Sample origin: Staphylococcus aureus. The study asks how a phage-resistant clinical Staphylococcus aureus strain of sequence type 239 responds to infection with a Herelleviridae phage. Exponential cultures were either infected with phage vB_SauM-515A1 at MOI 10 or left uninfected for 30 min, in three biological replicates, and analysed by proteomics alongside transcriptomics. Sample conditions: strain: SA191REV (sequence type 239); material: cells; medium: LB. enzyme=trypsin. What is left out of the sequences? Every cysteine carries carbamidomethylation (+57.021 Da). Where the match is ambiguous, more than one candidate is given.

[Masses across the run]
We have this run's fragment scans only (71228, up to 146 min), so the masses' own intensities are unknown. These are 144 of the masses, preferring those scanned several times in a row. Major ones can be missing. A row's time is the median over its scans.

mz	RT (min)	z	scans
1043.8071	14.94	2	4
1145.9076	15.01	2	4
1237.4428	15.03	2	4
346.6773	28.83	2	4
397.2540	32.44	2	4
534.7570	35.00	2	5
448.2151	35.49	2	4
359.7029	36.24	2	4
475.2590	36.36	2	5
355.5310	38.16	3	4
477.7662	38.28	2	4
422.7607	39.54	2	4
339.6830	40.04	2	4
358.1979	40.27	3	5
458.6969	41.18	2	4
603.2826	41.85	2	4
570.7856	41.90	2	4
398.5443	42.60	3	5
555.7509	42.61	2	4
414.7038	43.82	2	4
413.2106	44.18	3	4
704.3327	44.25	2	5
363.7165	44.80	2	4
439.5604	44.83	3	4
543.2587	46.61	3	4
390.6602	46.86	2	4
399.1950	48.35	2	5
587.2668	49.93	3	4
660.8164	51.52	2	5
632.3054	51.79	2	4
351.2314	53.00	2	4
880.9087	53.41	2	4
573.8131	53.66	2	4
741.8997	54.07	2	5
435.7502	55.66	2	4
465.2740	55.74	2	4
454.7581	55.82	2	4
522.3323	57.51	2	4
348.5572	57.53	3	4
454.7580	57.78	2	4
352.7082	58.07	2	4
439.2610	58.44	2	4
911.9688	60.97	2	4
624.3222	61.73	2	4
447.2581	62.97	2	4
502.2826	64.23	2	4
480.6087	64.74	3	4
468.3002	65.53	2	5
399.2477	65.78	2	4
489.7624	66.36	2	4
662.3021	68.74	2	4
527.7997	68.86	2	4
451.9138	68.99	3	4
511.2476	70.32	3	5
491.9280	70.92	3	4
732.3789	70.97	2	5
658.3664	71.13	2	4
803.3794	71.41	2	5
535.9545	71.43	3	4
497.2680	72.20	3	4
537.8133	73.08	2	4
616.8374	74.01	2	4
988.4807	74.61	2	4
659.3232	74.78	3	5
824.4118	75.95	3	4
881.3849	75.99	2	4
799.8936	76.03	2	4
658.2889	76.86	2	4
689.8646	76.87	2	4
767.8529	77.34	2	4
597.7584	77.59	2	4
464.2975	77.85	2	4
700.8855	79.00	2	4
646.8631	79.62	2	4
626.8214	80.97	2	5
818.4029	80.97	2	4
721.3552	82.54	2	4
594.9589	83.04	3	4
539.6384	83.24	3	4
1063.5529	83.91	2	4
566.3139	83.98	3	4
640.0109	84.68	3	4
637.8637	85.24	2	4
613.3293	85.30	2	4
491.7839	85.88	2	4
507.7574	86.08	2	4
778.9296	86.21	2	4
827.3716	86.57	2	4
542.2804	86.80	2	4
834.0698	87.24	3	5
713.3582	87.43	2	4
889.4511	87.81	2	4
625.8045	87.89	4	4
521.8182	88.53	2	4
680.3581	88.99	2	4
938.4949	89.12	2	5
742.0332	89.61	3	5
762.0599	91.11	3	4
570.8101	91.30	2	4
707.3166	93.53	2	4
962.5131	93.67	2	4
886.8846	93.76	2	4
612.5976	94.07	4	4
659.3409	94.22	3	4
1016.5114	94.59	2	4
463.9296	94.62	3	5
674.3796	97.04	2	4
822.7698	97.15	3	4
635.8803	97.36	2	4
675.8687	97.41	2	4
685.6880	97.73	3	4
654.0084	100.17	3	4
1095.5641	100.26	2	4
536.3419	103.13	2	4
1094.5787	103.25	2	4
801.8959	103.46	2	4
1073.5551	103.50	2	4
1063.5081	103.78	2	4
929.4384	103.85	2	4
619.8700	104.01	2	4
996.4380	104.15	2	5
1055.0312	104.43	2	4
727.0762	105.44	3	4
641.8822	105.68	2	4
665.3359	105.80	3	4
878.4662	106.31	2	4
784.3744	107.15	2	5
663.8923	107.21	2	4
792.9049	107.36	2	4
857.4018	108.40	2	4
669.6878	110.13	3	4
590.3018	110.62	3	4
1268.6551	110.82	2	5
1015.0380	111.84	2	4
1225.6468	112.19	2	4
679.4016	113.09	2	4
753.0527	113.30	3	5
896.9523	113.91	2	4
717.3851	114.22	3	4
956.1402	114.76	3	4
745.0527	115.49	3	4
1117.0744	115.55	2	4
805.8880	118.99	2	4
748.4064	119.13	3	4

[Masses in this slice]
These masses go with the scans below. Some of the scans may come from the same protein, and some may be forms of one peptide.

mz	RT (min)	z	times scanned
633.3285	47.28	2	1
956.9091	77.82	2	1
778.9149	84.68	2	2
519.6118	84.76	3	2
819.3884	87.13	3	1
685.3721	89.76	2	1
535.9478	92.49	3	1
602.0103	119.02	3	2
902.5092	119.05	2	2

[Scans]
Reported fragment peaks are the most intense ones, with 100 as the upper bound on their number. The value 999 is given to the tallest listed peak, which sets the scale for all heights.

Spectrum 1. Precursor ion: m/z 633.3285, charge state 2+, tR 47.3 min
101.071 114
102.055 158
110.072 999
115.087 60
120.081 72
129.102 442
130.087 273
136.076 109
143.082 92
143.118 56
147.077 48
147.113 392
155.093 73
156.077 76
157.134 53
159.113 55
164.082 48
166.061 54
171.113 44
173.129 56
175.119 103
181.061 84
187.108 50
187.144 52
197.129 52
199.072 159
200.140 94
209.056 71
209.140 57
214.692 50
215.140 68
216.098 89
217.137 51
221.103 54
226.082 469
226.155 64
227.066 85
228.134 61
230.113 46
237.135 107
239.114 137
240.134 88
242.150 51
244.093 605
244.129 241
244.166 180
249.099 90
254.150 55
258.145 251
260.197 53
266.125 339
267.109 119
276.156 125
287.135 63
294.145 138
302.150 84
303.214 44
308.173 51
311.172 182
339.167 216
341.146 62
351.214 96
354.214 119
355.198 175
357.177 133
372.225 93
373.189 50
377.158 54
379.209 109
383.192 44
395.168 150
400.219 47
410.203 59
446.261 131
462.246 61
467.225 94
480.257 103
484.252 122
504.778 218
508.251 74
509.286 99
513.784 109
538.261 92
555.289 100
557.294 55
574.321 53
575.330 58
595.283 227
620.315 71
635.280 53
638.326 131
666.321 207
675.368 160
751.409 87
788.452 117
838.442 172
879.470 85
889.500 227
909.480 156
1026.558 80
Top candidate: ENLASLEHQPK, probability 0.99
From: 6-carboxy-5,6,7,8-tetrahydropterin synthase (queD, A0A8S1ID13)
Identified fragments: 110.072 = immonium H | 244.093 = b2 | 226.082 = b2-18 | 129.102 = y1-18 | 147.113 = y1 | 130.087 = y1-17 | 339.167 = b3-18 | 244.166 = y2 | 355.198 = y3-17 | 838.442 = y7 | 102.055 = a1 | 909.480 = y8 | 395.168 = int EHQ | 357.177 = b3 | 638.326 = y5 | 354.214 = y3-18 | 101.071 = immonium Q | 509.286 = y4 | 467.225 = int SLEH | 372.225 = y3 | 216.098 = a2 | 751.409 = y6 | 227.066 = b2-17 | 508.251 = int LEHQ | 620.315 = y5-18 | 226.155 = y2-18 | 410.203 = b4-18 | 377.158 = int EHQ-18

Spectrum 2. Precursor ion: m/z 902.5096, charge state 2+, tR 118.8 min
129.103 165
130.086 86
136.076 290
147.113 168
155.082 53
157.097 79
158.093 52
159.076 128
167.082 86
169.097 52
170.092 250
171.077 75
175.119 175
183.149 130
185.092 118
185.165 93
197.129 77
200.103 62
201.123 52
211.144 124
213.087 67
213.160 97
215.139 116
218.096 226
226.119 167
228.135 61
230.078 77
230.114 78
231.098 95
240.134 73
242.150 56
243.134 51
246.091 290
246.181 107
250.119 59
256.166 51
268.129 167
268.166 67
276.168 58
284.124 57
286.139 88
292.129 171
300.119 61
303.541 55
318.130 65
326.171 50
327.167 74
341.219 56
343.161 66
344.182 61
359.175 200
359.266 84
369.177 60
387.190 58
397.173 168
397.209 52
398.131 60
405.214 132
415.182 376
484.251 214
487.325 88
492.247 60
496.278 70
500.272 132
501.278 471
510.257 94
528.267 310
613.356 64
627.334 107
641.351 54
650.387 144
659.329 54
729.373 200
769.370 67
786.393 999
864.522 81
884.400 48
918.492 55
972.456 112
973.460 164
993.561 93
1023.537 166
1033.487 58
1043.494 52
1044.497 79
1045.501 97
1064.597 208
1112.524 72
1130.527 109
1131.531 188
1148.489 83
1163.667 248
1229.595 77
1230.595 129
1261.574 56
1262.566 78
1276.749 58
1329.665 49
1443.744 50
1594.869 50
Top candidate: IPSTEIVAETIYQIVK, probability 0.99
From: 6-carboxy-5,6,7,8-tetrahydropterin synthase (queD, A0A8S1ID13)
Identified fragments: 415.182 = int PSTE | 528.267 = b5 | 136.076 = immonium Y | 1163.667 = y10 | 1064.597 = y9 | 147.113 = y1 | 268.129 = int PST-18 | 1023.537 = b10-18 | 129.103 = y1-18 | 650.387 = y5 | 500.272 = a5 | 405.214 = int IYQ | 183.149 = a2 | 211.144 = b2 | 246.181 = y2 | 627.334 = int PSTEIV | 510.257 = b5-18 | 993.561 = y8 | 487.325 = y4 | 286.139 = int PST | 130.086 = y1-17 | 359.266 = y3 | 864.522 = y7 | 318.130 = int STE | 613.356 = a6 | 300.119 = int STE-18 | 344.182 = int TEI | 1276.749 = y11 | 341.219 = int QIV | 641.351 = b6 | 326.171 = int TEI-18
Another precursor seems to contribute: NMITGAAQMDGGILVVSAADGPMPQTR/3 at m/z 901.11, with 175.119 = y1 | 246.091 = b2 | 276.168 = y2 | 359.175 = b3 | 501.278 = y4 | 729.373 = y6 | 786.393 = y7 | 972.456 = y9 | 1043.494 = y10 | 1130.527 = y11 | 1229.595 = y12

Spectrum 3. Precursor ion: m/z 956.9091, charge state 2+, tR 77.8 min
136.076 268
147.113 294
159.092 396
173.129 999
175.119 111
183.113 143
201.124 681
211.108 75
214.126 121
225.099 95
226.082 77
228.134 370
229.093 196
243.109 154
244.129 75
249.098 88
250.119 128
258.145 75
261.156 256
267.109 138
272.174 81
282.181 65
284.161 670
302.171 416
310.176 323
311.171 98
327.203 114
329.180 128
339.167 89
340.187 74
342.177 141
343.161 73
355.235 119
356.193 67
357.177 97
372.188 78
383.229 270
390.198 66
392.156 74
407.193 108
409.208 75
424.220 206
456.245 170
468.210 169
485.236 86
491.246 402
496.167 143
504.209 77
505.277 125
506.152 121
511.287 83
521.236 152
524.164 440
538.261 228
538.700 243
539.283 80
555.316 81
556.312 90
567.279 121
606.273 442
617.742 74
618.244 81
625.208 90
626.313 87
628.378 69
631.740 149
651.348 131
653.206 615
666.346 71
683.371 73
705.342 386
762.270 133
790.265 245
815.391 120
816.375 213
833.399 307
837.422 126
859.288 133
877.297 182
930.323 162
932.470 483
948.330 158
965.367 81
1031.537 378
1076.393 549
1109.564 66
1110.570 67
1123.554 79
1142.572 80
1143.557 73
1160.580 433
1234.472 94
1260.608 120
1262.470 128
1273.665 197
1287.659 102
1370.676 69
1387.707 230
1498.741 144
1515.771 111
Top candidate: not identified

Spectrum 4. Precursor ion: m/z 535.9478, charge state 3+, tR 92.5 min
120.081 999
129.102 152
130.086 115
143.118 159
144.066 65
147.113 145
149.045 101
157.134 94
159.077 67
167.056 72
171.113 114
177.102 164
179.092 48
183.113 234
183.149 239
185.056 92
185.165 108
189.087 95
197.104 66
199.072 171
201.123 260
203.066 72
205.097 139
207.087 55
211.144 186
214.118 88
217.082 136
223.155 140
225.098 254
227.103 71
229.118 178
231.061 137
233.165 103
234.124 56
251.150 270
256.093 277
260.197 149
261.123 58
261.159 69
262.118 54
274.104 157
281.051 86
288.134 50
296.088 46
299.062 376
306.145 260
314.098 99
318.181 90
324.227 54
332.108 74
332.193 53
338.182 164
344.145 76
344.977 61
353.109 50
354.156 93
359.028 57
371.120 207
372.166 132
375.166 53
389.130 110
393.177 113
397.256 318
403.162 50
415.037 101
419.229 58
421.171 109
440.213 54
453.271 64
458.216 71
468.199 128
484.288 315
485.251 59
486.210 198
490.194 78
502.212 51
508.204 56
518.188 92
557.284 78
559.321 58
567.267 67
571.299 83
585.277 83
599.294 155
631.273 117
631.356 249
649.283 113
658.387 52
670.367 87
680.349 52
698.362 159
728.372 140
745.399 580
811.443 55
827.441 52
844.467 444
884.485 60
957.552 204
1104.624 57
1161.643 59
Top candidate: LDDTGFLVNFSHLK, probability 0.99
From: 6-carboxy-5,6,7,8-tetrahydropterin synthase (queD, A0A8S1ID13)
Identified fragments: 120.081 = immonium F | 745.399 = y6 | 844.467 = y7 | 397.256 = y3 | 484.288 = y4 | 256.093 = int DTG-18 | 201.123 = a2 | 306.145 = int TGF | 631.356 = y5 | 957.552 = y8 | 486.210 = int NFSH | 229.118 = b2 | 338.182 = int SHL | 274.104 = int DTG | 129.102 = y1-18 | 260.197 = y2 | 147.113 = y1 | 728.372 = y6-17 | 372.166 = int FSH | 631.273 = b6-18 | 130.086 = y1-17 | 649.283 = b6 | 389.130 = int DDTG | 421.171 = int DTGF | 314.098 = int DDT-18 | 354.156 = int FSH-18 | 318.181 = int GFL | 344.145 = b3 | 332.108 = int DDT | 1161.643 = y10 | 485.251 = int FSHL | 419.229 = int TGFL | 1104.624 = y9 | 827.441 = y7-17 | 502.212 = b5 | 288.134 = int TGF-18
Another precursor seems to contribute: GLVPIIEPEVNINAK/3 at m/z 535.98, with 171.113 = b2 | 332.193 = y3 | 559.321 = y5 | 658.387 = y6 | 884.485 = y8

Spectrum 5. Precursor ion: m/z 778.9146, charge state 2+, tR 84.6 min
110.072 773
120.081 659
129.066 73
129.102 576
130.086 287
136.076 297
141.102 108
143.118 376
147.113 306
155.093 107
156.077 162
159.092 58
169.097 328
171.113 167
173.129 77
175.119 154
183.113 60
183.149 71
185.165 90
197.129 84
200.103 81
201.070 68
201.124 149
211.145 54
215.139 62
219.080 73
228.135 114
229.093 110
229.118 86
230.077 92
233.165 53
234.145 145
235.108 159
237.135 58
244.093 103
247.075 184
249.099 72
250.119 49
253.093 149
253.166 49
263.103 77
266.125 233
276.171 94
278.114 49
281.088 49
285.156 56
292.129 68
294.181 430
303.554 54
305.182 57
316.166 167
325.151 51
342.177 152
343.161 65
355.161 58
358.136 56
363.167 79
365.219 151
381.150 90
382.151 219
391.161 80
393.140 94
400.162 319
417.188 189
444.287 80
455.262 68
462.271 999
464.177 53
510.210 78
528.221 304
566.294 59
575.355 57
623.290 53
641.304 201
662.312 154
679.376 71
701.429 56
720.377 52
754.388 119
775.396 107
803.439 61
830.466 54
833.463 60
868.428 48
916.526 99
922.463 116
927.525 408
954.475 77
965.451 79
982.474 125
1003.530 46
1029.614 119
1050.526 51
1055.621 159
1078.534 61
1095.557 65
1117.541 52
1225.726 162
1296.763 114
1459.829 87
Top candidate: FDHQLLNNLPAFK, probability 0.99
From: 6-carboxy-5,6,7,8-tetrahydropterin synthase (queD, A0A8S1ID13)
Identified fragments: 462.271 = y4 | 110.072 = immonium H | 120.081 = immonium F | 129.102 = y1-18 | 294.181 = y2 | 169.097 = int PA | 400.162 = b3 | 147.113 = y1 | 528.221 = b4 | 130.086 = y1-17 | 266.125 = int HQ | 382.151 = b3-18 | 641.304 = b5 | 316.166 = int PAF | 235.108 = a2 | 342.177 = int LNN | 365.219 = y3 | 253.093 = int DH | 982.474 = b8 | 1029.614 = y9 | 754.388 = b6 | 228.135 = int LN | 229.093 = int NN | 141.102 = int PA-28 | 916.526 = y8 | 276.171 = y2-18 | 381.150 = int DHQ | 965.451 = b8-17 | 510.210 = b4-18 | 263.103 = b2 | 954.475 = a8 | 183.149 = int LP-28 | 455.262 = int LLNN | 1095.557 = b9 | 803.439 = y7 | 1078.534 = b9-17 | 575.355 = y5 | 211.145 = int LP | 623.290 = b5-18 | 868.428 = b7

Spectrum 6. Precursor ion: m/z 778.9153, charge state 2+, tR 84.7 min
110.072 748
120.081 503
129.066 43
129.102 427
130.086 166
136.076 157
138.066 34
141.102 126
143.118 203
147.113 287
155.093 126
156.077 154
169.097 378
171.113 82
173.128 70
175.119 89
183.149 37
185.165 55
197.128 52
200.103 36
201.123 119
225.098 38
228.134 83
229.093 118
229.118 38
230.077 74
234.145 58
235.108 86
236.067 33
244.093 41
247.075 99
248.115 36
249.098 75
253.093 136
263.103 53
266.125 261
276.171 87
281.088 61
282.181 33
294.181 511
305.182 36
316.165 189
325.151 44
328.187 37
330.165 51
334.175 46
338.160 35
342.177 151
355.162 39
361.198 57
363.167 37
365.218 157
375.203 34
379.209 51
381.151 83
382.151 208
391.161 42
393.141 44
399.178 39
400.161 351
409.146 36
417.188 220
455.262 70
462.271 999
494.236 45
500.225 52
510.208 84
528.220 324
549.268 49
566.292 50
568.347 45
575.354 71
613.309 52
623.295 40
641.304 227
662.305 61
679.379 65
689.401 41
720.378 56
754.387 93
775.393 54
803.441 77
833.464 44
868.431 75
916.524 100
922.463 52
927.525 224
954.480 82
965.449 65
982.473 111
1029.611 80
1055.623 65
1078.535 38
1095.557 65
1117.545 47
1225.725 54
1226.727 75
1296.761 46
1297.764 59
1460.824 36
The same precursor as scan 5 and at about the same time. Recurring here: that scan's y1, y2, y3, y4, y5, y7, y8 and y9.
Top candidate: FDHQLLNNLPAFK, probability 0.99
From: 6-carboxy-5,6,7,8-tetrahydropterin synthase (queD, A0A8S1ID13)
Identified fragments: 462.271 = y4 | 110.072 = immonium H | 294.181 = y2 | 120.081 = immonium F | 129.102 = y1-18 | 169.097 = int PA | 400.161 = b3 | 528.220 = b4 | 147.113 = y1 | 266.125 = int HQ | 641.304 = b5 | 382.151 = b3-18 | 316.165 = int PAF | 130.086 = y1-17 | 365.218 = y3 | 342.177 = int LNN | 253.093 = int DH | 141.102 = int PA-28 | 229.093 = int NN | 982.473 = b8 | 916.524 = y8 | 754.387 = b6 | 276.171 = y2-18 | 235.108 = a2 | 510.208 = b4-18 | 228.134 = int LN | 381.151 = int DHQ | 954.480 = a8 | 1029.611 = y9 | 803.441 = y7 | 868.431 = b7 | 575.354 = y5 | 455.262 = int LLNN | 965.449 = b8-17 | 1095.557 = b9 | 263.103 = b2 | 500.225 = a4 | 613.309 = a5 | 379.209 = int HQL | 494.236 = int DHQL | 689.401 = y6 | 623.295 = b5-18 | 225.098 = int DH-28 | 1078.535 = b9-17 | 282.181 = int LPA

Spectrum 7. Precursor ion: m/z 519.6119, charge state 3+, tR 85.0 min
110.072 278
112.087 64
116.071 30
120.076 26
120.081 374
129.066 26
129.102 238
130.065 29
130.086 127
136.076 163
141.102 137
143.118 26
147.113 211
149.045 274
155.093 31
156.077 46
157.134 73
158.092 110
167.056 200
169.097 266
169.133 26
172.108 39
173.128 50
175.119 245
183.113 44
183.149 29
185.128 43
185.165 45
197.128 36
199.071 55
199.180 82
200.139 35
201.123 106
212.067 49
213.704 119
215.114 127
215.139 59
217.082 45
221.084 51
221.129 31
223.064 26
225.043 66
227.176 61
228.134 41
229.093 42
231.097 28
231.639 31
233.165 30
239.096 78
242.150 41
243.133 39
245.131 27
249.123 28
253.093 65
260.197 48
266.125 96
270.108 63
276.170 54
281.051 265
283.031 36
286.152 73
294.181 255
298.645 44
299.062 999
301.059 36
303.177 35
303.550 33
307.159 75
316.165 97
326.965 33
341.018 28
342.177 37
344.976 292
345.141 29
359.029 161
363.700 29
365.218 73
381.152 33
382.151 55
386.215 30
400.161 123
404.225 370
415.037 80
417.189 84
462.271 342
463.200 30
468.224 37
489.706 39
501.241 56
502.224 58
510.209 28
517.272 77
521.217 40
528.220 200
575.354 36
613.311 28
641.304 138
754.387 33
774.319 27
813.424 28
Same neutral mass as scan 5, at another charge and at about the same time. Shared peaks include that scan's b4, b5, b6, y1, y2, y3, y4 and y5.
Top candidate: FDHQLLNNLPAFK, probability 0.99
From: 6-carboxy-5,6,7,8-tetrahydropterin synthase (queD, A0A8S1ID13)
Identified fragments: 120.081 = immonium F | 462.271 = y4 | 110.072 = immonium H | 294.181 = y2 | 129.102 = y1-18 | 147.113 = y1 | 528.220 = b4 | 641.304 = b5 | 130.086 = y1-17 | 400.161 = b3 | 316.165 = int PAF | 365.218 = y3 | 382.151 = b3-18 | 276.170 = y2-18 | 183.113 = y3^2+ | 342.177 = int LNN | 575.354 = y5 | 754.387 = b6 | 381.152 = int DHQ | 231.639 = y4^2+ | 510.209 = b4-18 | 613.311 = a5

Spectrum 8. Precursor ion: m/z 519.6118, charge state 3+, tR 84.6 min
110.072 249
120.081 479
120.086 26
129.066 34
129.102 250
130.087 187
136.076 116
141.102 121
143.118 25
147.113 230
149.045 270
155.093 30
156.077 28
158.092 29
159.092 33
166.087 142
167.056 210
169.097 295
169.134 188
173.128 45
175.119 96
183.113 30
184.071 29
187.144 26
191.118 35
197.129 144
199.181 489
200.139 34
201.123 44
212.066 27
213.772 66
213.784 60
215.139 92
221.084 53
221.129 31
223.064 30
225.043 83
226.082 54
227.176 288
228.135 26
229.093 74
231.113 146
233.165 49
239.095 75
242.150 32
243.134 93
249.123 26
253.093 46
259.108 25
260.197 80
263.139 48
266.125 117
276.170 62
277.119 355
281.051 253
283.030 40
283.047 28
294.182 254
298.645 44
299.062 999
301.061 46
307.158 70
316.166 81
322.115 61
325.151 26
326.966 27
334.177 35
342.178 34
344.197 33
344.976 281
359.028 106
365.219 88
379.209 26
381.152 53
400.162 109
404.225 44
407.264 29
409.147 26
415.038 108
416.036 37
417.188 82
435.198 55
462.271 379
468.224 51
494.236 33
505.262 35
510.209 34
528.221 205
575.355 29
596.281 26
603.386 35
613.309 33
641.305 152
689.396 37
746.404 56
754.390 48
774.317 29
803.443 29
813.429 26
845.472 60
The same precursor as scan 7 and at about the same time. Shared peaks include scan 7's b5, b6, y1, y2, y3, y3^2+, y4 and y5.
Top candidate: FDHQLLNNLPAFK, probability 0.99
From: 6-carboxy-5,6,7,8-tetrahydropterin synthase (queD, A0A8S1ID13)
Identified fragments: 120.081 = immonium F | 462.271 = y4 | 294.182 = y2 | 129.102 = y1-18 | 110.072 = immonium H | 147.113 = y1 | 528.221 = b4 | 130.087 = y1-17 | 641.305 = b5 | 400.162 = b3 | 365.219 = y3 | 316.166 = int PAF | 276.170 = y2-18 | 381.152 = int DHQ | 754.390 = b6 | 689.396 = y6 | 510.209 = b4-18 | 342.178 = int LNN | 613.309 = a5 | 494.236 = int DHQL | 183.113 = y3^2+ | 575.355 = y5 | 803.443 = y7 | 379.209 = int HQL

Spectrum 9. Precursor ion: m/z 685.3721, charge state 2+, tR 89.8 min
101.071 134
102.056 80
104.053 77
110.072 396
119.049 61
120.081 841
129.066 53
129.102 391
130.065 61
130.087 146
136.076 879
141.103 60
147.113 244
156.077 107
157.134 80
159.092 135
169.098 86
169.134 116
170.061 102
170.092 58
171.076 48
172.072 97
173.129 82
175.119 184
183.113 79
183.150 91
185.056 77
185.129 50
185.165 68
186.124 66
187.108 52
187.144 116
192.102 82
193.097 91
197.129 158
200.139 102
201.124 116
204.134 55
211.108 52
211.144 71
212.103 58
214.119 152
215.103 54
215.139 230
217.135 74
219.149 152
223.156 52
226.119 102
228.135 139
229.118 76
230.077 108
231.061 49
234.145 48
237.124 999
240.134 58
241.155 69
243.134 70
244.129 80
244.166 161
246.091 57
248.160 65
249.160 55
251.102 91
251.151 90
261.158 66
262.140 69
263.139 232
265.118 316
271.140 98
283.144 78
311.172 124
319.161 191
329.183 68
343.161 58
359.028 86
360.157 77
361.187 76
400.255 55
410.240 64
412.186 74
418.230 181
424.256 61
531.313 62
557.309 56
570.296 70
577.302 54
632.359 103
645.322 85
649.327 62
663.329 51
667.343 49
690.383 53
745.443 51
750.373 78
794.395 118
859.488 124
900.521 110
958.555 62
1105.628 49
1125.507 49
Top candidate: TYFVNLTIVGDK, probability 0.99
From: 6-carboxy-5,6,7,8-tetrahydropterin synthase (queD, A0A8S1ID13)
Identified fragments: 237.124 = a2 | 136.076 = immonium Y | 120.081 = immonium F | 129.102 = y1-18 | 265.118 = b2 | 147.113 = y1 | 319.161 = y3 | 418.230 = y4 | 130.087 = y1-17 | 859.488 = y8 | 311.172 = int NLT-18 | 632.359 = y6 | 244.129 = y2-18 | 361.187 = int FVN | 412.186 = b3 | 262.140 = y2 | 329.183 = int NLT | 531.313 = y5 | 958.555 = y9 | 745.443 = y7 | 1105.628 = y10

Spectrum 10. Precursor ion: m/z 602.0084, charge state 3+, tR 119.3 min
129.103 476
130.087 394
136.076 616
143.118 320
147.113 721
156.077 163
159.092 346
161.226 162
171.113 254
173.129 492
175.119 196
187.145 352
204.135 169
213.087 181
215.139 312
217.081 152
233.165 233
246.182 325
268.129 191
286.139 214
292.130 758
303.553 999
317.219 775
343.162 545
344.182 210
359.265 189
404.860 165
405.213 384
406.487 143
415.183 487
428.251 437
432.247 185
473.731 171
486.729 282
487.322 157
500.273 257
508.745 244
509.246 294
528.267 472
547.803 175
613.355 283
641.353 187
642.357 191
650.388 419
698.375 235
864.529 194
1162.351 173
The same neutral mass as scan 2, in a different charge state and at about the same time. Recurring here: that scan's b5, b6, y1, y2, y3, y4 and y5.
Top candidate: IPSTEIVAETIYQIVK, probability 0.99
From: 6-carboxy-5,6,7,8-tetrahydropterin synthase (queD, A0A8S1ID13)
Identified fragments: 147.113 = y1 | 136.076 = immonium Y | 415.183 = int PSTE | 129.103 = y1-18 | 528.267 = b5 | 650.388 = y5 | 130.087 = y1-17 | 405.213 = int IYQ | 246.182 = y2 | 613.355 = a6 | 500.273 = a5 | 286.139 = int PST | 344.182 = int TEI | 268.129 = int PST-18 | 359.265 = y3 | 641.353 = b6 | 487.322 = y4

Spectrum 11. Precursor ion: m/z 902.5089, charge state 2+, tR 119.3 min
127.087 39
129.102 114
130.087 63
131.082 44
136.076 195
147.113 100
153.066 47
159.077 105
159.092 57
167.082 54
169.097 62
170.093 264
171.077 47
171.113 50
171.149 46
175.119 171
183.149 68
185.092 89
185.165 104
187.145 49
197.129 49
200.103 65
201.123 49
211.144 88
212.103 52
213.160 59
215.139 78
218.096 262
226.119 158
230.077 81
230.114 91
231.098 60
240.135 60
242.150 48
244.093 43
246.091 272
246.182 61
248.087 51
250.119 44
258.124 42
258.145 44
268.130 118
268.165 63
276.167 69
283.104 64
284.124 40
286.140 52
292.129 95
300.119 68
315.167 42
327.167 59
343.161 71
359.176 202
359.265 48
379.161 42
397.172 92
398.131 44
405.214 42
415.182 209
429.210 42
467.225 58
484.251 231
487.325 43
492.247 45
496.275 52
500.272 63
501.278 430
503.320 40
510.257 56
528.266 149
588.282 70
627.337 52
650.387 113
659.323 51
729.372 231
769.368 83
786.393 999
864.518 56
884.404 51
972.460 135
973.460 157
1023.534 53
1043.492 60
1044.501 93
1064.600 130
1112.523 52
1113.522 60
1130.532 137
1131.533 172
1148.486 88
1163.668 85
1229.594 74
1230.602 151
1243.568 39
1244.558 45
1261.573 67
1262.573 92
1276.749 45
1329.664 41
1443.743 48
Same neutral mass as scan 10, in a different charge state and at about the same time. Recurring here: scan 10's b5, y1, y2, y3, y4 and y5.
Top candidate: IPSTEIVAETIYQIVK, probability 0.90
From: 6-carboxy-5,6,7,8-tetrahydropterin synthase (queD, A0A8S1ID13)
Identified fragments: 136.076 = immonium Y | 528.266 = b5 | 1064.600 = y9 | 129.102 = y1-18 | 650.387 = y5 | 147.113 = y1 | 211.144 = b2 | 1163.668 = y10 | 183.149 = a2 | 500.272 = a5 | 130.087 = y1-17 | 246.182 = y2 | 510.257 = b5-18 | 864.518 = y7 | 1023.534 = b10-18 | 359.265 = y3 | 1276.749 = y11 | 487.325 = y4
Another precursor seems to contribute: NMITGAAQMDGGILVVSAADGPMPQTR/3 at m/z 901.11, with 175.119 = y1 | 246.091 = b2 | 276.167 = y2 | 359.176 = b3 | 501.278 = y4 | 588.282 = b6 | 659.323 = b7 | 729.372 = y6 | 786.393 = y7 | 972.460 = y9 | 1043.492 = y10 | 1130.532 = y11 | 1229.594 = y12

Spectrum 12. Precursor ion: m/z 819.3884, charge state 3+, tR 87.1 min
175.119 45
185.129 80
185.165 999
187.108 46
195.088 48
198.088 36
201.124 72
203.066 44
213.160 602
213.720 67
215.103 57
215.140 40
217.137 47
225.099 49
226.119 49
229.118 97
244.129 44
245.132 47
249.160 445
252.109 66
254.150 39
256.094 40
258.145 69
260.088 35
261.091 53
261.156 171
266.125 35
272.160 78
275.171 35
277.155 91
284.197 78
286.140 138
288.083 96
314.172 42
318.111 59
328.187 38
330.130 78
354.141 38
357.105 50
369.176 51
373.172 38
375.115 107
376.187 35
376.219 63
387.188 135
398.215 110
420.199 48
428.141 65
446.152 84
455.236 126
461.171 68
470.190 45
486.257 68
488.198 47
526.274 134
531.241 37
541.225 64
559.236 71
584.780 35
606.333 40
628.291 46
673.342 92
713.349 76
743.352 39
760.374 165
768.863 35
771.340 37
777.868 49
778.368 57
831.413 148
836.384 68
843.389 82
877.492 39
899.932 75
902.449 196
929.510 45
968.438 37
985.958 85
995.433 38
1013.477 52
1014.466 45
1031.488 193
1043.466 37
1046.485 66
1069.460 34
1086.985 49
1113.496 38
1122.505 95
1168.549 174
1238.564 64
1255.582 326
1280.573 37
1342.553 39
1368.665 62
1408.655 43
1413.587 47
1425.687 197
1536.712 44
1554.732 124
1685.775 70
Top candidate: no peptide assigned

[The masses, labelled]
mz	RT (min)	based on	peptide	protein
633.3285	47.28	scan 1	ENLASLEHQPK	queD
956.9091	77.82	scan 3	not assigned	-
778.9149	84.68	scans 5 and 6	FDHQLLNNLPAFK	queD
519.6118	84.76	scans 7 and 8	FDHQLLNNLPAFK	queD
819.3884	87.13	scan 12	not assigned	-
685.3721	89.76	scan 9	TYFVNLTIVGDK	queD
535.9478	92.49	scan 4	LDDTGFLVNFSHLK	queD
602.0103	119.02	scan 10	IPSTEIVAETIYQIVK	queD
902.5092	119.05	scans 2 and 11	IPSTEIVAETIYQIVK	queD

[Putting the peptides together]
- Scans 1, 2, 4, 5, 6, 7, 8, 9, 10 and 11: 5 peptides of 6-carboxy-5,6,7,8-tetrahydropterin synthase (queD, A0A8S1ID13). These scans cover residues 44-69, 76-88 and 91-117 of its 139 residues.